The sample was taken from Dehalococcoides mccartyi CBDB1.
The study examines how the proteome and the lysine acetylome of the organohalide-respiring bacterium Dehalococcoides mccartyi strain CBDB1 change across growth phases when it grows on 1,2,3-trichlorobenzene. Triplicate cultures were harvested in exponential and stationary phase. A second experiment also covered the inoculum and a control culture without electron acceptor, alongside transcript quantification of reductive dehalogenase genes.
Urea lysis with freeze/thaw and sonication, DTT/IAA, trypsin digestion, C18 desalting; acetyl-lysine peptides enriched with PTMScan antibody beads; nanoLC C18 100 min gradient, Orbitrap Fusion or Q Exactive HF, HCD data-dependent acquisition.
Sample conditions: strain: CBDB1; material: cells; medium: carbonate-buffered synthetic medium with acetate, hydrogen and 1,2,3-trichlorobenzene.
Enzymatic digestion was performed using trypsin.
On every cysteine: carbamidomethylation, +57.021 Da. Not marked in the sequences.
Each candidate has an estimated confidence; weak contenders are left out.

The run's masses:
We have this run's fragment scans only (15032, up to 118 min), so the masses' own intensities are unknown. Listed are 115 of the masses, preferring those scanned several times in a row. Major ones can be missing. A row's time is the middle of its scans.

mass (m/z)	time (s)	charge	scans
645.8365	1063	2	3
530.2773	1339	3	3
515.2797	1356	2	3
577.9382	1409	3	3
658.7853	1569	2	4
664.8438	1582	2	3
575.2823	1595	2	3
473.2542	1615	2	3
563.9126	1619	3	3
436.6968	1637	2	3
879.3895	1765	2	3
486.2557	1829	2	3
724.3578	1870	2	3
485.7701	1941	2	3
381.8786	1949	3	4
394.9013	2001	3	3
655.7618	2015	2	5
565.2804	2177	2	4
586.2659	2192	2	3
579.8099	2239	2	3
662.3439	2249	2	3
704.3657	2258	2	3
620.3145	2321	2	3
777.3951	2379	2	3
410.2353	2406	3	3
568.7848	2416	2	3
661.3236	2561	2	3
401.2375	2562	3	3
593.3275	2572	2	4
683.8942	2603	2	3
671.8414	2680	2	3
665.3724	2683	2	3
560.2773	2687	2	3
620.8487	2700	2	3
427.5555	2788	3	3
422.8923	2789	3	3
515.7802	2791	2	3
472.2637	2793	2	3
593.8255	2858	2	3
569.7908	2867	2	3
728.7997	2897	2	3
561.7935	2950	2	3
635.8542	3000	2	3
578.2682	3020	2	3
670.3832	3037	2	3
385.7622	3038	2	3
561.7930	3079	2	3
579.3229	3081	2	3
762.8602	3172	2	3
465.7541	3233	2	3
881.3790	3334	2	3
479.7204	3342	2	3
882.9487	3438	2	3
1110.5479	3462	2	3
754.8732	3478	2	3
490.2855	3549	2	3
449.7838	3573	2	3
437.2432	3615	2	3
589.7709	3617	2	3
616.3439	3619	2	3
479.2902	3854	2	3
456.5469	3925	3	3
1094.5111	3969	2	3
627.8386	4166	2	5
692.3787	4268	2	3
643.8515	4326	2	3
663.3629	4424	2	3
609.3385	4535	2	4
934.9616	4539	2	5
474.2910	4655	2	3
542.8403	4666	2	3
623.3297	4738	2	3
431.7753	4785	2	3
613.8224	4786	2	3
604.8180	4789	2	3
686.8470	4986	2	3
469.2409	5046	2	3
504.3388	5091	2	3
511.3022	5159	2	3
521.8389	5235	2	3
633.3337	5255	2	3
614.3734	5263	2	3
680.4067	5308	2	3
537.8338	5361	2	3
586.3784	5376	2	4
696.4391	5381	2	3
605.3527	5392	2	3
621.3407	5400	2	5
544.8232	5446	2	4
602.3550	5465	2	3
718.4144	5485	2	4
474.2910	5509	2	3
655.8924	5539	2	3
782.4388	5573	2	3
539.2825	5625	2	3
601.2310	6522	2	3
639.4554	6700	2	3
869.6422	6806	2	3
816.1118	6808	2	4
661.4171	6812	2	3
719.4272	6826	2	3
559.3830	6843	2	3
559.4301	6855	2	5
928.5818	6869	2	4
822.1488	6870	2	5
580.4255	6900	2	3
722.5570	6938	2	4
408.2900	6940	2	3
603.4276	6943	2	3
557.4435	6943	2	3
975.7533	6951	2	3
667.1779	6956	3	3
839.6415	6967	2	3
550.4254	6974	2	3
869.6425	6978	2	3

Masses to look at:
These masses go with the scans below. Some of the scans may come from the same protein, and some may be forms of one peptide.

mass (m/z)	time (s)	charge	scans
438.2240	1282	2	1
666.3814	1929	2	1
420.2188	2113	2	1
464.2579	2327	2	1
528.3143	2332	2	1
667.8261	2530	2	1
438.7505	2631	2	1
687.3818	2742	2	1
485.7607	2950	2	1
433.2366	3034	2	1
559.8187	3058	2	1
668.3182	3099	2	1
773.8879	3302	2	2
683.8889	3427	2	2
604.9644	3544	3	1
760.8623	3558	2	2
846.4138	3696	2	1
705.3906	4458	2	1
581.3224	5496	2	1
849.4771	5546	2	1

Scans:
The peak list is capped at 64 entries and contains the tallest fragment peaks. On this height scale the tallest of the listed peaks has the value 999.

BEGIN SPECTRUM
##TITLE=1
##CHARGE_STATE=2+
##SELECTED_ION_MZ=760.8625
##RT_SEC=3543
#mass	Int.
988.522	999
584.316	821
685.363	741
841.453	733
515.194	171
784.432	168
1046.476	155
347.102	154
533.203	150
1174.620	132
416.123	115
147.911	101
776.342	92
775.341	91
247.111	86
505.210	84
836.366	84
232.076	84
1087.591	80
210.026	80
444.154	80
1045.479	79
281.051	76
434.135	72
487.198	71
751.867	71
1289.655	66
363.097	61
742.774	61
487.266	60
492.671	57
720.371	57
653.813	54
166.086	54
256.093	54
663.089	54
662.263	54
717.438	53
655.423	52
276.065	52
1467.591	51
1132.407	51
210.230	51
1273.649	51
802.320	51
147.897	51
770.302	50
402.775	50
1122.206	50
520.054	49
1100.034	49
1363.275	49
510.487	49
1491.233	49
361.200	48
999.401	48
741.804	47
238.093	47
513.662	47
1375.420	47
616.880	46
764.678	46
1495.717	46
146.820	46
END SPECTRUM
Ion assignments: y5 = 487.266; y6 = 584.316; y7 = 685.363; y8 = 784.432; y9 = 841.453; y10 = 988.522; y11 = 1087.591; y12 = 1174.620; y13 = 1289.655; b2 = 232.076; b3 = 347.102; b4 = 434.135; b5 = 533.203; b8 = 836.366; b4-H2O = 416.123; b5-H2O = 515.194; b6-H2O = 662.263; a5 = 505.210; internal CD = 276.065; internal CDS = 363.097
Plausible peptides:
1) ACDSVFGVTPPSAGR | 99%

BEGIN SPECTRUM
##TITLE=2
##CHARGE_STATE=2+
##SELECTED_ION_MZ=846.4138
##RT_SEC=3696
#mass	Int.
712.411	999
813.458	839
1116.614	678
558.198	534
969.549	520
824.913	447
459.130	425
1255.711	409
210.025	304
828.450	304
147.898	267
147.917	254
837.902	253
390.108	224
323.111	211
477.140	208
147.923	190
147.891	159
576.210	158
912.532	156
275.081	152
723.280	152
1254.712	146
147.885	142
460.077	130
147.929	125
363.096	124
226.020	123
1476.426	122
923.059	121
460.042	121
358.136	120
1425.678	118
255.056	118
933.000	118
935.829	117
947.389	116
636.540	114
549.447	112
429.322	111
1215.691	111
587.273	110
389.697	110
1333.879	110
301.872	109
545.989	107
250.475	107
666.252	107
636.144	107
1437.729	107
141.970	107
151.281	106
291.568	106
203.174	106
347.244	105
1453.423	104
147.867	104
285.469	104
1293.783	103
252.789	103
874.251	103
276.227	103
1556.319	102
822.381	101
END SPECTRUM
Ion assignments: y7 = 712.411; y8 = 813.458; y9 = 912.532; y10 = 969.549; y11 = 1116.614; y12 = 1215.691; b2 = 275.081; b3 = 390.108; b4 = 477.140; b5 = 576.210; b6 = 723.280; b4-H2O = 459.130; b5-H2O = 558.198; precursor-NH3++ = 837.902; internal CDS = 363.096
Plausible peptides:
1) [+43.0058]-ACDSVFGVTPPSAGRK | 90%

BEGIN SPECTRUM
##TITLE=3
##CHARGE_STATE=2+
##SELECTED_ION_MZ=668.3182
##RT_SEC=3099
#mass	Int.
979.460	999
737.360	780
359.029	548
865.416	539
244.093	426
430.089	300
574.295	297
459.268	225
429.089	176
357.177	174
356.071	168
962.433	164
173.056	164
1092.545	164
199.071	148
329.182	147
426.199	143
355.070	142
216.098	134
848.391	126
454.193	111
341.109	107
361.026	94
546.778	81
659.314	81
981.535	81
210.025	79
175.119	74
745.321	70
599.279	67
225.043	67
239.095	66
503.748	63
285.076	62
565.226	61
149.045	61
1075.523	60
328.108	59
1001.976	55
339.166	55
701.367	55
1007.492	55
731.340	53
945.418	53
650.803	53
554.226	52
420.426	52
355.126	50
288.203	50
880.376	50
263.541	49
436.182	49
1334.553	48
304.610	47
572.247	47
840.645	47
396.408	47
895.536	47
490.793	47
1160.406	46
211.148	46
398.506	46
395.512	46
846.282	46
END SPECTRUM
Ion assignments: y1 = 175.119; y2 = 288.203; y4 = 459.268; y5 = 574.295; y6 = 737.360; y7 = 865.416; y8 = 979.460; y9 = 1092.545; y9++ = 546.778; b2 = 173.056; b3 = 244.093; b4 = 357.177; b6 = 599.279; y7-NH3 = 848.391; y8-NH3 = 962.433; y9-NH3 = 1075.523; b4-H2O = 339.166; b5-NH3 = 454.193; b7-NH3 = 745.321; a3 = 216.098; a4 = 329.182; precursor-H2O++ = 659.314
Plausible peptides:
1) N[+0.9840]GALNQYDGNLR | 98%

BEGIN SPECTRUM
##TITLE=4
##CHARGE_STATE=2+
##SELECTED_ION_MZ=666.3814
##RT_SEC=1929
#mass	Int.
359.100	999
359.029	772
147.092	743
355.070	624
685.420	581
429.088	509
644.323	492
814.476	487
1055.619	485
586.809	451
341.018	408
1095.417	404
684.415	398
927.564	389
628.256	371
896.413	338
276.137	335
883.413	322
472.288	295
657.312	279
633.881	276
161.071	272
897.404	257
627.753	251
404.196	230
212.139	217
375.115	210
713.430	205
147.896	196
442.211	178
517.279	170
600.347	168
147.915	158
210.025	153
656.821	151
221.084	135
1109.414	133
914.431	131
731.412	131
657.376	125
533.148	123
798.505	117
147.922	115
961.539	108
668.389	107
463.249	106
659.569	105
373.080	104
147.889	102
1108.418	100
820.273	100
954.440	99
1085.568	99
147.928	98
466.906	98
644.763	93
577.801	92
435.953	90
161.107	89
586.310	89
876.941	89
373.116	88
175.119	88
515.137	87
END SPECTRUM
Ion assignments: y1 = 175.119; y4 = 472.288; y5 = 600.347; y6 = 713.430; y7 = 814.476; y8 = 927.564; y9 = 1055.619; b2 = 276.137; b3 = 404.196; b4 = 517.279; b6 = 731.412; b2-CH4SO = 212.139; precursor-CH4SO++ = 633.881
Plausible peptides:
1) M[+15.9949]KQITIQPVTR via the M+1 peak | 99%

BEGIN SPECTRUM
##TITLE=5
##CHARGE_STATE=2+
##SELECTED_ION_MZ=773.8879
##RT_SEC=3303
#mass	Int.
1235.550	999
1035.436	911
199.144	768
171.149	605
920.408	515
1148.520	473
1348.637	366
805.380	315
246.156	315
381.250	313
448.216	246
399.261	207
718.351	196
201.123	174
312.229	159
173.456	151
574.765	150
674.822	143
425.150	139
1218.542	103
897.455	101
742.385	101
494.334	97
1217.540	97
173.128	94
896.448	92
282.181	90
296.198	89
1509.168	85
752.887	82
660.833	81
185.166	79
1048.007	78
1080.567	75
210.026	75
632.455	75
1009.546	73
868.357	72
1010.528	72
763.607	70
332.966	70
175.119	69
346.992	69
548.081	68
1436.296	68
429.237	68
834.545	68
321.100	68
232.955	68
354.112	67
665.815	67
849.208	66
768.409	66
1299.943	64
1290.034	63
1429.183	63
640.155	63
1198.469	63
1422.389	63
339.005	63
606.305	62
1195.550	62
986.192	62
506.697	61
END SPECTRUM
Ion assignments: y1 = 175.119; y2 = 246.156; y4 = 448.216; y7 = 718.351; y8 = 805.380; y9 = 920.408; y10 = 1035.436; y11 = 1148.520; y11++ = 574.765; y12 = 1235.550; y13 = 1348.637; y13++ = 674.822; b2 = 199.144; b3 = 312.229; b4 = 399.261; y12-H2O = 1217.540; y13-H2O++ = 665.815; b4-H2O = 381.250; b5-H2O = 494.334; a2 = 171.149; internal IS-CO = 173.128; internal IS = 201.123; internal ISLD = 429.237; y12-H2O M+1 = 1218.542
Plausible peptides:
1) VVISLDDSGNVSDAR | 99%

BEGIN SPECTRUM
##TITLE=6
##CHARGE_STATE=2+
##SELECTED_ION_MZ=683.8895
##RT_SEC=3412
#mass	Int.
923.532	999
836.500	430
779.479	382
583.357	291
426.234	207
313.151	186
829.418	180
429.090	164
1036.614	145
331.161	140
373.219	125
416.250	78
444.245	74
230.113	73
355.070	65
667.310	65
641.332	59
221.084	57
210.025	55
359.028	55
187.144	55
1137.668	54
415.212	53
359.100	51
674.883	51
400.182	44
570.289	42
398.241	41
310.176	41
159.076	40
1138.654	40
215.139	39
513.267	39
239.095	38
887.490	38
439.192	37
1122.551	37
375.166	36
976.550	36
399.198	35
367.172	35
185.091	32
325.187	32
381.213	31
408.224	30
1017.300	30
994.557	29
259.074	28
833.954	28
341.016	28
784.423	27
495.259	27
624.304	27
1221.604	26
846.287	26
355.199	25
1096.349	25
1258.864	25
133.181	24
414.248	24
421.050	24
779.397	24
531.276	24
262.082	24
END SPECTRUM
Ion assignments: y3 = 373.219; y5 = 583.357; y7 = 779.479; y8 = 836.500; y9 = 923.532; y10 = 1036.614; y11 = 1137.668; b2 = 159.076; b3 = 230.113; b4 = 331.161; b5 = 444.245; b6 = 531.276; b9 = 784.423; b11 = 994.557; b4-H2O = 313.151; b5-H2O = 426.234; b6-H2O = 513.267; b7-H2O = 570.289; b11-H2O = 976.550; a5 = 416.250; precursor-H2O++ = 674.883; internal TI-CO = 187.144; internal TI = 215.139; internal ISGP = 355.199
Plausible peptides:
1) TGATISGPVPLPTR | 99%

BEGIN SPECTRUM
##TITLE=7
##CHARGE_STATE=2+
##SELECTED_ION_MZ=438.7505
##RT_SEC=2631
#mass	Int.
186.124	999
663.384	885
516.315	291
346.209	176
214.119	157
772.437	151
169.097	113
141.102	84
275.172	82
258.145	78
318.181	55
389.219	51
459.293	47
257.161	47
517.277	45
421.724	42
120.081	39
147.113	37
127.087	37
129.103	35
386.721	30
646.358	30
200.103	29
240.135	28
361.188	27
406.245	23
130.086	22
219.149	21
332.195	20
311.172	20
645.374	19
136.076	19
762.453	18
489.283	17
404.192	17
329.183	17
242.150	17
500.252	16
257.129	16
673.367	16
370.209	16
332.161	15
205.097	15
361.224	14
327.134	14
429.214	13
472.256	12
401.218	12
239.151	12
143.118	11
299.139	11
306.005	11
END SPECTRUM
Ion assignments: y1 = 147.113; y2 = 275.172; y3 = 346.209; y4 = 459.293; y5 = 516.315; y6 = 663.384; y6++ = 332.195; y7 = 762.453; b2 = 214.119; b3 = 361.188; y1-H2O = 129.103; y1-NH3 = 130.086; y2-H2O = 257.161; y2-NH3 = 258.145; y3-NH3 = 329.183; y6-NH3 = 646.358; a2 = 186.124; internal AQ = 200.103; internal FG = 205.097; internal GIA = 242.150; internal FGI = 318.181; internal GIAQ = 370.209; internal FGIA = 389.219; imm. F = 120.081
Plausible peptides:
1) NVFGIAQK | 99%

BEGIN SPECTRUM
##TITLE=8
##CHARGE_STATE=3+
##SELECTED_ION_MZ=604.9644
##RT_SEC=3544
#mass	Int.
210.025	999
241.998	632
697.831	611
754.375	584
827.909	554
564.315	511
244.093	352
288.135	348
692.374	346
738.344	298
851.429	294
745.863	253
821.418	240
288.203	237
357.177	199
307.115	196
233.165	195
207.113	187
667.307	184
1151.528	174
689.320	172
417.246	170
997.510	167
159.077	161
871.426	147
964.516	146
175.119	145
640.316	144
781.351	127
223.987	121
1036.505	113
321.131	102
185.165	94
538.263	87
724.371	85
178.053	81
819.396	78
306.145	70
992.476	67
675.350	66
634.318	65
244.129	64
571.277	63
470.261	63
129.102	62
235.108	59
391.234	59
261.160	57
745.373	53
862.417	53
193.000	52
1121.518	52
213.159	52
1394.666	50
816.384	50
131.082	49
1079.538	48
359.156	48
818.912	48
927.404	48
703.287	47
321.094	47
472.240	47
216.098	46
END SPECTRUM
Ion assignments: y1 = 175.119; y2 = 288.203; y3 = 417.246; y4 = 564.315; y5 = 692.374; y6 = 821.418; y8 = 1036.505; y9 = 1151.528; y10++ = 640.316; y11 = 1394.666; y11++ = 697.831; y12++ = 754.375; y13++ = 827.909; y14++ = 871.426; b2 = 159.077; b3 = 306.145; b9 = 992.476; b10 = 1121.518; y5-NH3 = 675.350; y11-NH3++ = 689.320; y12-H2O++ = 745.373; y12-NH3++ = 745.863; y13-NH3++ = 819.396; y14-H2O++ = 862.417; b3-H2O = 288.135; a2 = 131.082; internal SF-CO = 207.113; internal SQ = 216.098; internal FI-CO = 233.165; internal SF = 235.108; internal DK = 244.129; internal FI = 261.160; internal DKD = 359.156; internal IDKD = 472.240
Plausible peptides:
1) ASFIDKDSQEQFEIR | 99%

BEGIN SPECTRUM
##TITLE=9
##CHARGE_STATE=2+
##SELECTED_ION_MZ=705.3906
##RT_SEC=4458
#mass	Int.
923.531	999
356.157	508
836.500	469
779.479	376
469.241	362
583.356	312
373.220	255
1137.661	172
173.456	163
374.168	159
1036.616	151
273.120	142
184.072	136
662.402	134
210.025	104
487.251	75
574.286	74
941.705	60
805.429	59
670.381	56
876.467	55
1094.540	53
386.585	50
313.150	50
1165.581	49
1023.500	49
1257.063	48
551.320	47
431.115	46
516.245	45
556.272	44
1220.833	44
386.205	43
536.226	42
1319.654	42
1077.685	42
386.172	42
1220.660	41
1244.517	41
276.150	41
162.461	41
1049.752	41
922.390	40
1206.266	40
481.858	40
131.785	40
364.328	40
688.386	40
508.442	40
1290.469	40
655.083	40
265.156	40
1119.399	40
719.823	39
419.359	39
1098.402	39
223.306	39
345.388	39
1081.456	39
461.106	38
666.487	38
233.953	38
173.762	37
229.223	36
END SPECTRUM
Against scan 6, the neutral mass is about 43.00 Da heavier. Shared peaks include that scan's y3, y5, y7, y8, y9, y10 and y11. Shifted by that mass: scan 6's b3 to 273.120, b4 to 374.168, b5 to 487.251, b6 to 574.286.
Ion assignments: y3 = 373.220; y5 = 583.356; y7 = 779.479; y8 = 836.500; y9 = 923.531; y10 = 1036.616; y11 = 1137.661; b3 = 273.120; b4 = 374.168; b5 = 487.251; b6 = 574.286; b2-H2O = 184.072; b4-H2O = 356.157; b5-H2O = 469.241; b6-H2O = 556.272
Plausible peptides:
1) [+43.0058]-TGATISGPVPLPTR | 90%

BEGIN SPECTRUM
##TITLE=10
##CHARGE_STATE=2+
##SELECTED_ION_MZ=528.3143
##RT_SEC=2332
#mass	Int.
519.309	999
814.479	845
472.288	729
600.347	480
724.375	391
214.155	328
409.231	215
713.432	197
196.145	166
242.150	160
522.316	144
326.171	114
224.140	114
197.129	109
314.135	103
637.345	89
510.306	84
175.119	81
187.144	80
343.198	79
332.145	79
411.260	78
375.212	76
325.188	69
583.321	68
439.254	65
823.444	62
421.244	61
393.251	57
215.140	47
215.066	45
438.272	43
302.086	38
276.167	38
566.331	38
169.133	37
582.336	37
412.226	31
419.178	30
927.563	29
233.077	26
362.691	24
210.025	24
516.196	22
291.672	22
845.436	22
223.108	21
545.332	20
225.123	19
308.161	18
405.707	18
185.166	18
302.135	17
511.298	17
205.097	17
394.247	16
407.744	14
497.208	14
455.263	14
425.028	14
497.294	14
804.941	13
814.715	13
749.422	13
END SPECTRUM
Ion assignments: y1 = 175.119; y2 = 276.167; y4 = 472.288; y5 = 600.347; y6 = 713.432; y7 = 814.479; y7++ = 407.744; y8 = 927.563; b2 = 242.150; b3 = 343.198; y4-NH3 = 455.263; y5-H2O = 582.336; y5-NH3 = 583.321; y5-H2O++ = 291.672; b2-H2O = 224.140; b2-NH3 = 225.123; b3-H2O = 325.188; b3-NH3 = 326.171; b4-H2O = 438.272; b4-NH3 = 439.254; b5-H2O = 566.331; a2 = 214.155; precursor-H2O++ = 519.309; internal PV-CO = 169.133; internal IT-CO = 187.144; internal PV = 197.129; internal IT = 215.140
Plausible peptides:
1) QITIQPVTR | 99%

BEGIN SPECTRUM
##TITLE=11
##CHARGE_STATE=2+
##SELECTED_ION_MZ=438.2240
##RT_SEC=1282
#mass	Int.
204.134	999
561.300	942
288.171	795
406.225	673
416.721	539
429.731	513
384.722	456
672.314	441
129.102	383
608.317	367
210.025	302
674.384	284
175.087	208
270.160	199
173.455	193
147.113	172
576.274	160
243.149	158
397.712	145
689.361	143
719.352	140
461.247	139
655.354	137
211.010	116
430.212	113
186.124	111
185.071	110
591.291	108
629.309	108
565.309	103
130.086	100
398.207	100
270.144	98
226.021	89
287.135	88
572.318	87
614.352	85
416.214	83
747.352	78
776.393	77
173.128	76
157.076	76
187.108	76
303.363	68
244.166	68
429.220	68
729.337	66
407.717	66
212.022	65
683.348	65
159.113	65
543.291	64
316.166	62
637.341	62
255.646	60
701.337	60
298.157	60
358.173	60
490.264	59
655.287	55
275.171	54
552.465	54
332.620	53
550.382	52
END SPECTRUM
Ion assignments: y1 = 147.113; y2 = 204.134; y4 = 416.214; y5 = 572.318; y6 = 719.352; b5 = 672.314; b6 = 729.337; y1-NH3 = 130.086; y2-H2O = 186.124; y2-NH3 = 187.108; y4-H2O = 398.207; y6-CH4SO = 655.354; y6-H2O = 701.337; b4-H2O++ = 270.144; b5-CH4SO = 608.317; b5-NH3 = 655.287; a1 = 129.102; precursor-CH4SO++ = 406.225; precursor-H2O++ = 429.220
Plausible peptides:
1) [+43.0058]-LM[+15.9949]RPDGK | 90%

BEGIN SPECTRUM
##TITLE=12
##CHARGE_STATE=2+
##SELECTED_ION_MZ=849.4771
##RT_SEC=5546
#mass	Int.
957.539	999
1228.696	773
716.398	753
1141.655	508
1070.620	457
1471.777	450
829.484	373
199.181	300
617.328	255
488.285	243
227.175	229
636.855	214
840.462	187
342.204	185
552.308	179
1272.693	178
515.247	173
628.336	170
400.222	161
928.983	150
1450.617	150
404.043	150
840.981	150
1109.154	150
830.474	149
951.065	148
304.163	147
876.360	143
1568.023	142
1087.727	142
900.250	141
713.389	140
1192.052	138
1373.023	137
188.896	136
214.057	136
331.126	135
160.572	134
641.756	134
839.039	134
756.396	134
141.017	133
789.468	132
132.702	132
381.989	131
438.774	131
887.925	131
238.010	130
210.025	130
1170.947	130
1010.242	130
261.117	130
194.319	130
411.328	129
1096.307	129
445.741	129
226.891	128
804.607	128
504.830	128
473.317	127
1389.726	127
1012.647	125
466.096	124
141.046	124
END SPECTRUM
Ion assignments: y2 = 304.163; y4 = 488.285; y5 = 617.328; y6 = 716.398; y7 = 829.484; y8 = 957.539; y9 = 1070.620; y10 = 1141.655; y11 = 1228.696; y13 = 1471.777; b2 = 227.175; b3 = 342.204; b6 = 628.336; y3-NH3 = 400.222; a2 = 199.181; internal DQS = 331.126
Plausible peptides:
1) ILDQSALQIVEALER | 99%

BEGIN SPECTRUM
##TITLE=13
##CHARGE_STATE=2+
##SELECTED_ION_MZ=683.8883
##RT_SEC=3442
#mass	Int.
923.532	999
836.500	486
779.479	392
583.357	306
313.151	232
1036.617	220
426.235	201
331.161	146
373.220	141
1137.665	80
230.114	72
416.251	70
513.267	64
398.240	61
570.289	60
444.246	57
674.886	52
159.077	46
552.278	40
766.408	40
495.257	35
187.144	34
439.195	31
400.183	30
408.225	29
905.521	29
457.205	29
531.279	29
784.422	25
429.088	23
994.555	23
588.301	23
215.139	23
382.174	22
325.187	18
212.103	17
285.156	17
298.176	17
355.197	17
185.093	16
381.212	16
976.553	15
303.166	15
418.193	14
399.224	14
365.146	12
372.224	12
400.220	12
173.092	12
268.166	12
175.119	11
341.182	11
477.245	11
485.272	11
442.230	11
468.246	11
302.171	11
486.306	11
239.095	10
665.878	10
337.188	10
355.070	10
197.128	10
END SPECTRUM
Same precursor as scan 6. Recurring here: that scan's b11, y3, y5, y7, y8, y9, y10 and y11.
Ion assignments: y1 = 175.119; y3 = 373.220; y4 = 486.306; y5 = 583.357; y7 = 779.479; y8 = 836.500; y9 = 923.532; y10 = 1036.617; y11 = 1137.665; b2 = 159.077; b3 = 230.114; b4 = 331.161; b5 = 444.246; b6 = 531.279; b7 = 588.301; b9 = 784.422; b11 = 994.555; y9-H2O = 905.521; b3-H2O = 212.103; b4-H2O = 313.151; b5-H2O = 426.235; b6-H2O = 513.267; b7-H2O = 570.289; b9-H2O = 766.408; b11-H2O = 976.553; a4 = 303.166; a5 = 416.251; precursor-H2O++ = 674.886; internal AT = 173.092; internal TI-CO = 187.144; internal PV = 197.128; internal TI = 215.139; internal TIS = 302.171; internal SGPV = 341.182; internal ISGP = 355.197
Plausible peptides:
1) TGATISGPVPLPTR | 99%

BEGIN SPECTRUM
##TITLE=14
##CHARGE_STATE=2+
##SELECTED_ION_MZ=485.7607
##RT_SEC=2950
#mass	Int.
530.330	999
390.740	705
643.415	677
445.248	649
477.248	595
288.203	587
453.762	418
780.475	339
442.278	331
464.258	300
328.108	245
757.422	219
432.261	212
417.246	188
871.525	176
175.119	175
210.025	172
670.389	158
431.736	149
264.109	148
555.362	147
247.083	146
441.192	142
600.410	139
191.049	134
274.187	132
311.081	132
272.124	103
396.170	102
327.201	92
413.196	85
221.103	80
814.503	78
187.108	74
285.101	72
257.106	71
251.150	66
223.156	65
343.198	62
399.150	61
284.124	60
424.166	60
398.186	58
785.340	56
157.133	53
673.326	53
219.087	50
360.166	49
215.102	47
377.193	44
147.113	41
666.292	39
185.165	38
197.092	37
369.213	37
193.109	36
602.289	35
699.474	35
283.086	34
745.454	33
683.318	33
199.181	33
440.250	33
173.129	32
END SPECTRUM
Ion assignments: y1 = 175.119; y2 = 288.203; y3 = 417.246; y4 = 530.330; y5 = 643.415; y6 = 780.475; y6++ = 390.740; b1 = 191.049; b2 = 328.108; b3 = 441.192; b5 = 683.318; b2-CH4SO = 264.109; b3-CH4SO = 377.193; a3 = 413.196; precursor-CH4SO++ = 453.762; precursor-NH3++ = 477.248; internal HI-CO = 223.156; internal HI = 251.150
Plausible peptides:
1) [+43.0058]-M[+15.9949]HIIELR | 90%

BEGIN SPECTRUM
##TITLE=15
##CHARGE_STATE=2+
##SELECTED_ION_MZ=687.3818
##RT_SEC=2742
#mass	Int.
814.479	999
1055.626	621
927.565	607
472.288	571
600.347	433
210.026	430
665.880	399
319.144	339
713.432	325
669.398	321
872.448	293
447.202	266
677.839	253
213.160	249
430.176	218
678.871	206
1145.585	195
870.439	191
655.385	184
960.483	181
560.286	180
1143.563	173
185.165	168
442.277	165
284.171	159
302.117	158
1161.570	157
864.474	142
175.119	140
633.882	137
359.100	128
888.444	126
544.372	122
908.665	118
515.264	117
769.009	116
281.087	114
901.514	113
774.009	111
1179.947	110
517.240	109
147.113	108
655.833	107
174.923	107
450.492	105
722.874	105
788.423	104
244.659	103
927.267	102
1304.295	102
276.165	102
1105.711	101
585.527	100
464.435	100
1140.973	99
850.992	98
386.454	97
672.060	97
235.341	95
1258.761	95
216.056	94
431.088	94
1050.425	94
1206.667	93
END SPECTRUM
Against scan 10, this peptide measures about 318.13 Da heavier. Shared peaks include scan 10's y1, y2, y4, y5, y6, y7 and y8. Shifted by that mass: that scan's b2 to 560.286 (b4 here).
Ion assignments: y1 = 175.119; y2 = 276.165; y4 = 472.288; y5 = 600.347; y6 = 713.432; y7 = 814.479; y8 = 927.565; y9 = 1055.626; b2 = 319.144; b3 = 447.202; b4 = 560.286; b2-NH3 = 302.117; b3-NH3 = 430.176; precursor-CH4SO++ = 655.385; precursor-NH3++ = 678.871
Plausible peptides:
1) [+43.0058]-M[+15.9949]KQITIQPVTR | 60%
2) M[+15.9949]K[+43.0058]QITIQPVTR | 30%

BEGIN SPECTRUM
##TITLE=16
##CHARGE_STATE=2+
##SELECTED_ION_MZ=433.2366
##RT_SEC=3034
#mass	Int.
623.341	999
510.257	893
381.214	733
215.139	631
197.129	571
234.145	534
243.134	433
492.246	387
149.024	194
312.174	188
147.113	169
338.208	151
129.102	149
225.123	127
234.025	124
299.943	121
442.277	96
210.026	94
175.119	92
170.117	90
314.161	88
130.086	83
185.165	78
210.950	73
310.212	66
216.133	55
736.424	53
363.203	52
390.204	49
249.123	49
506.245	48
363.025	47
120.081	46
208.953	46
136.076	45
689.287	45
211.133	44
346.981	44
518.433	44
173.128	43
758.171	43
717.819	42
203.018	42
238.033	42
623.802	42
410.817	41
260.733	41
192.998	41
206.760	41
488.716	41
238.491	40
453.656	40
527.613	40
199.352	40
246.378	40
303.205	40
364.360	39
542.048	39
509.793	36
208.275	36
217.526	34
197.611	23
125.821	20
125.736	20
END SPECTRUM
Ion assignments: y1 = 147.113; y2 = 234.145; y3 = 381.214; y4 = 510.257; y5 = 623.341; y5++ = 312.174; y6 = 736.424; b2 = 243.134; y1-H2O = 129.102; y1-NH3 = 130.086; y2-H2O = 216.133; y3-H2O = 363.203; y4-H2O = 492.246; b2-H2O = 225.123; b3-H2O = 338.208; a2 = 215.139; internal LEF = 390.204; imm. F = 120.081
Plausible peptides:
1) ELLEFSK | 99%

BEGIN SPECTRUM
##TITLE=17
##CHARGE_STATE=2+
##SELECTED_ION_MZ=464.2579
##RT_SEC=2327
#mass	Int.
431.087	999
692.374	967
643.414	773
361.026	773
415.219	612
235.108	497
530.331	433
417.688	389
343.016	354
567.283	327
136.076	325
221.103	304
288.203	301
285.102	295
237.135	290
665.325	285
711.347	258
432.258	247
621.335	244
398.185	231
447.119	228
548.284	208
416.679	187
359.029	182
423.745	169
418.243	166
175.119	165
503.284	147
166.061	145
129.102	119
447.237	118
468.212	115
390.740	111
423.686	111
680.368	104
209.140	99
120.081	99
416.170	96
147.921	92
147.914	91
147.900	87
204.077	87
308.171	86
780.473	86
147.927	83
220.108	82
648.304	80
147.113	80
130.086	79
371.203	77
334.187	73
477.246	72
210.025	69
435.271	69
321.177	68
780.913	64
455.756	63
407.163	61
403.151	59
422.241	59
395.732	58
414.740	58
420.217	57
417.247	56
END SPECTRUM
Against scan 14, the neutral mass is about 43.01 Da lighter. Recurring here: that scan's y1, y2, y3, y4, y5, y6 and y6++. Shifted by that mass: that scan's b2 to 285.102, b3 to 398.185.
Ion assignments: y1 = 175.119; y2 = 288.203; y3 = 417.247; y4 = 530.331; y5 = 643.414; y6 = 780.473; y6++ = 390.740; b2 = 285.102; b3 = 398.185; b2-CH4SO = 221.103; b3-CH4SO = 334.187; precursor-CH4SO++ = 432.258
Plausible peptides:
1) M[+15.9949]HIIELR | 99%

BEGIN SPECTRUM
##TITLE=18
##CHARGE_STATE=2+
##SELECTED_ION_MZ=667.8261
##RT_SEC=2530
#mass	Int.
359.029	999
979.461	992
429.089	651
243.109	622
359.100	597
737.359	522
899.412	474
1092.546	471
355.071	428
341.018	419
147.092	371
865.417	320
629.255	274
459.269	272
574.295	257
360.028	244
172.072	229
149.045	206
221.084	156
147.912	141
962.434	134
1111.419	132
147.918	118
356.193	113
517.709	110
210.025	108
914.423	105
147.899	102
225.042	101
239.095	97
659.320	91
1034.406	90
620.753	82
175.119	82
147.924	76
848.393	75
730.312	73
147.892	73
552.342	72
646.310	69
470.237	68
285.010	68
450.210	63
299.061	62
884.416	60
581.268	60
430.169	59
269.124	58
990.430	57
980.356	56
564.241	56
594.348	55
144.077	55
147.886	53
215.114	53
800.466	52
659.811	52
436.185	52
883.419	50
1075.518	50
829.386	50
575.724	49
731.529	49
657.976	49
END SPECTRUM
Relative to scan 3, this peptide measures about 0.98 Da lighter. The peaks in common include scan 3's y1, y4, y5, y6, y7, y8 and y9. Shifted by that mass: that scan's b2 to 172.072, b3 to 243.109, b4 to 356.193.
Ion assignments: y1 = 175.119; y4 = 459.269; y5 = 574.295; y6 = 737.359; y7 = 865.417; y8 = 979.461; y9 = 1092.546; b2 = 172.072; b3 = 243.109; b4 = 356.193; b5 = 470.237; y7-NH3 = 848.393; y8-NH3 = 962.434; y9-NH3 = 1075.518; b6-NH3 = 581.268; a2 = 144.077; a3 = 215.114
Plausible peptides:
1) NGALNQYDGNLR | 99%

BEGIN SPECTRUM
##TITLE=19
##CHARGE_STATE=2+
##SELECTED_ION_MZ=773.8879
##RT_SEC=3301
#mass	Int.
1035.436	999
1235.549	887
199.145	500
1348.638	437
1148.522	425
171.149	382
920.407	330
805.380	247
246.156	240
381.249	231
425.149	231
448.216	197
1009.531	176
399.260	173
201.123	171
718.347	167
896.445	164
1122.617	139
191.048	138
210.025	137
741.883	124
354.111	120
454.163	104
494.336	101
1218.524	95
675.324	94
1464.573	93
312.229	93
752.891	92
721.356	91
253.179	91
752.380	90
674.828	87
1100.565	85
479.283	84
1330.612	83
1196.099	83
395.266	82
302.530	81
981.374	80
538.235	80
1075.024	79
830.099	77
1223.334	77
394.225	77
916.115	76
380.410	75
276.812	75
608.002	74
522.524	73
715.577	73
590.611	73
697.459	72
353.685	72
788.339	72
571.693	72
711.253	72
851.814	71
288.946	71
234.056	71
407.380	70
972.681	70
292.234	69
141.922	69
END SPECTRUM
Same precursor as scan 5 and at about the same time. Shared peaks include that scan's y7, y8, y9, y10, y11, y12, y13 and y13++.
Ion assignments: y2 = 246.156; y4 = 448.216; y7 = 718.347; y8 = 805.380; y9 = 920.407; y10 = 1035.436; y11 = 1148.522; y12 = 1235.549; y13 = 1348.638; y13++ = 674.828; b2 = 199.145; b3 = 312.229; b4 = 399.260; y12-NH3 = 1218.524; y13-H2O = 1330.612; b4-H2O = 381.249; b5-H2O = 494.336; a2 = 171.149; internal IS = 201.123; y13++ M+1 = 675.324
Plausible peptides:
1) VVISLDDSGNVSDAR | 99%

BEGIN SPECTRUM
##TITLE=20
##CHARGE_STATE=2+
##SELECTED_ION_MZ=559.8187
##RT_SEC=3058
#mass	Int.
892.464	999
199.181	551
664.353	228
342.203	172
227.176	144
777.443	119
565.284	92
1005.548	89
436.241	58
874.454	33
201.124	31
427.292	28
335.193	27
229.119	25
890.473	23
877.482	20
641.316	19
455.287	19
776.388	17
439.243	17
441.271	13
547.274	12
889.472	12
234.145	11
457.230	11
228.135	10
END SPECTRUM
Ion assignments: y2 = 234.145; y3 = 335.193; y4 = 436.241; y5 = 565.284; y6 = 664.353; y7 = 777.443; y8 = 892.464; y9 = 1005.548; b2 = 227.176; b3 = 342.203; b4 = 455.287; y5-H2O = 547.274; y8-H2O = 874.454; a2 = 199.181; a4 = 427.292; internal ID-CO = 201.124; internal ID = 229.119; internal IDIV = 441.271; internal DIVE = 457.230
Plausible peptides:
1) LIDIVETTSK | 99%

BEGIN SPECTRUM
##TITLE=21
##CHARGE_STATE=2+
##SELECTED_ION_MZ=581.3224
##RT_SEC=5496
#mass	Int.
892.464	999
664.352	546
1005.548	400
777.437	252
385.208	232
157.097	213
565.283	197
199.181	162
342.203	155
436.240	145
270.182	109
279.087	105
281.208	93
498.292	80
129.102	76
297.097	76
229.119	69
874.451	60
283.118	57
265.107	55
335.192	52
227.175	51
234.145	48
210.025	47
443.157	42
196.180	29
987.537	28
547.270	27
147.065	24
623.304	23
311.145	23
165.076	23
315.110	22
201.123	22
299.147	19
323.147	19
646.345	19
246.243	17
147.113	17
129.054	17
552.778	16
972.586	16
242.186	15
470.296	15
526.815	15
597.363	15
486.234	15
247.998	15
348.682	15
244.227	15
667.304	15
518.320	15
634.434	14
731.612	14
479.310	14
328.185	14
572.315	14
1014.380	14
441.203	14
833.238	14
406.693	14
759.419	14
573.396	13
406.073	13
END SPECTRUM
Compared with scan 20, this peptide measures about 43.01 Da heavier. Recurring here: that scan's y2, y3, y4, y5, y6, y7, y8 and y9. Shifted by that mass: scan 20's b2 to 270.182, b3 to 385.208, b4 to 498.292.
Ion assignments: y1 = 147.113; y2 = 234.145; y3 = 335.192; y4 = 436.240; y5 = 565.283; y6 = 664.352; y7 = 777.437; y8 = 892.464; y9 = 1005.548; b1 = 157.097; b2 = 270.182; b3 = 385.208; b4 = 498.292; b5 = 597.363; y5-H2O = 547.270; y6-H2O = 646.345; y7-H2O = 759.419; y8-H2O = 874.451; y9-H2O = 987.537; a1 = 129.102; a2 = 242.186; a4 = 470.296; precursor-H2O++ = 572.315; internal ID-CO = 201.123; internal ID = 229.119; internal DIV = 328.185; internal IDI = 342.203
Plausible peptides:
1) [+43.0058]-LIDIVETTSK | 85%

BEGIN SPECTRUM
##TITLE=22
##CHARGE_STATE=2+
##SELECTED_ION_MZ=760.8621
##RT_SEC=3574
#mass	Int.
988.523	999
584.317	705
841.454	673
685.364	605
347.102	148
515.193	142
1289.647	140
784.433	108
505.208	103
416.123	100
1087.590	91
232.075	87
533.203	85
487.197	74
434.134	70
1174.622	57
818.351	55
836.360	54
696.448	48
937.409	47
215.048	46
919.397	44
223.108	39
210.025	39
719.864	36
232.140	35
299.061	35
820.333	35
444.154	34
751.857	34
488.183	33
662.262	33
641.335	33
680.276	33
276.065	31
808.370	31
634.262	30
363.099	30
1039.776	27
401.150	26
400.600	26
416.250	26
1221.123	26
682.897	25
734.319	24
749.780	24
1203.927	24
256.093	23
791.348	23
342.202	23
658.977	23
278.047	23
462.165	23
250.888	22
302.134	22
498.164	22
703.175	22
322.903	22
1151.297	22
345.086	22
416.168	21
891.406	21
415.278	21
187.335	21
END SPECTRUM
Same precursor as scan 1. Shared peaks include scan 1's y6, y7, y8, y9, y10, y11, y12 and y13.
Ion assignments: y2 = 232.140; y6 = 584.317; y7 = 685.364; y8 = 784.433; y9 = 841.454; y10 = 988.523; y11 = 1087.590; y12 = 1174.622; y13 = 1289.647; b2 = 232.075; b3 = 347.102; b4 = 434.134; b5 = 533.203; b6 = 680.276; b8 = 836.360; b9 = 937.409; b4-H2O = 416.123; b5-H2O = 515.193; b6-H2O = 662.262; b8-H2O = 818.351; b9-H2O = 919.397; a5 = 505.208; a8 = 808.370; precursor-H2O++ = 751.857; internal CD = 276.065; internal DSV = 302.134; internal CDS-H2O = 345.086; internal CDS = 363.099; internal CDSV = 462.165
Plausible peptides:
1) ACDSVFGVTPPSAGR | 99%

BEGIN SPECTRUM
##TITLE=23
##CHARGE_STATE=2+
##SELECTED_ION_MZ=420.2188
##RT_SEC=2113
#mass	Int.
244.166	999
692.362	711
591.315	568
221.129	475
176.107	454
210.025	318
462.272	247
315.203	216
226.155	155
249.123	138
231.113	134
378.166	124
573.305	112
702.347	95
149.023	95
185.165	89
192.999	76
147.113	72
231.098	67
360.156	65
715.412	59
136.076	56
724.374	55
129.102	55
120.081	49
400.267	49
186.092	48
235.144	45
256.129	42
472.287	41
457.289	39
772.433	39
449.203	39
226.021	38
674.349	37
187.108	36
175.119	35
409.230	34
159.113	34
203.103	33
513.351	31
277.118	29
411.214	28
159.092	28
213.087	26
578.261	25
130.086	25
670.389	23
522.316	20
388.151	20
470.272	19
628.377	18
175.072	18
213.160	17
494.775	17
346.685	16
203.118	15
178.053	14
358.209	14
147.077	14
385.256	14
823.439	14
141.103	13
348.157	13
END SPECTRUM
Ion assignments: y1 = 147.113; y2 = 244.166; y3 = 315.203; y4 = 462.272; y5 = 591.315; y6 = 692.362; y6++ = 346.685; b2 = 249.123; b3 = 378.166; y1-H2O = 129.102; y1-NH3 = 130.086; y2-H2O = 226.155; y5-H2O = 573.305; y6-H2O = 674.349; b2-H2O = 231.113; b3-H2O = 360.156; b5-H2O = 578.261; a2 = 221.129; precursor-H2O++ = 411.214; internal TE-CO = 203.103; internal TE-H2O = 213.087; internal TE = 231.098; internal EF = 277.118; internal EFA = 348.157; internal TEFA = 449.203; imm. F = 120.081
Plausible peptides:
1) FTEFAPK | 99%

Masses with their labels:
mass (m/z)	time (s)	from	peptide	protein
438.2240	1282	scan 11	[+43.0058]-LM[+15.9949]RPDGK	cbdbA597
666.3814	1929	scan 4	M[+15.9949]KQITIQPVTR via the M+1 peak	cbdbA597
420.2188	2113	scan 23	FTEFAPK	cbdbA597
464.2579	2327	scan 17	M[+15.9949]HIIELR	cbdbA597
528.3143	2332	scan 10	QITIQPVTR	cbdbA597
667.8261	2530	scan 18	NGALNQYDGNLR	cbdbA597
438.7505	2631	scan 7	NVFGIAQK	cbdbA597
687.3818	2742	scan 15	[+43.0058]-M[+15.9949]KQITIQPVTR (site uncertain)	cbdbA597
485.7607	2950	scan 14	[+43.0058]-M[+15.9949]HIIELR	cbdbA597
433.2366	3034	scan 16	ELLEFSK	cbdbA597
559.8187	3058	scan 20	LIDIVETTSK	rpsJ
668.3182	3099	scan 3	N[+0.9840]GALNQYDGNLR	cbdbA597
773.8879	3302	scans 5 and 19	VVISLDDSGNVSDAR	cbdbA597
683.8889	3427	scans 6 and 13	TGATISGPVPLPTR	rpsJ
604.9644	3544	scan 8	ASFIDKDSQEQFEIR	rpsJ
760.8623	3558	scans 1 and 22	ACDSVFGVTPPSAGR	cbdbA597
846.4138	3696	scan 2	[+43.0058]-ACDSVFGVTPPSAGRK	cbdbA597
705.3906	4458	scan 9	[+43.0058]-TGATISGPVPLPTR	rpsJ
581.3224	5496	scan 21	[+43.0058]-LIDIVETTSK	rpsJ
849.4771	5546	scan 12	ILDQSALQIVEALER	rpsJ

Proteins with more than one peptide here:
- Scans 1, 2, 3, 4, 5, 7, 10, 11, 14, 15, 16, 17, 18, 19, 22 and 23: 11 peptides of Hydrogenase, group 3, VhuA subunit (cbdbA597, A0A916KM26). These scans cover residues 1-11, 18-39, 75-90, 128-135, 190-196 and 231-256 of its 479 residues.
- Scans 6, 8, 9, 12, 13, 20 and 21: 4 peptides of Small ribosomal subunit protein uS10 (rpsJ, Q3ZZM5). These scans cover residues 17-45, 54-68 and 73-82 of its 102 residues.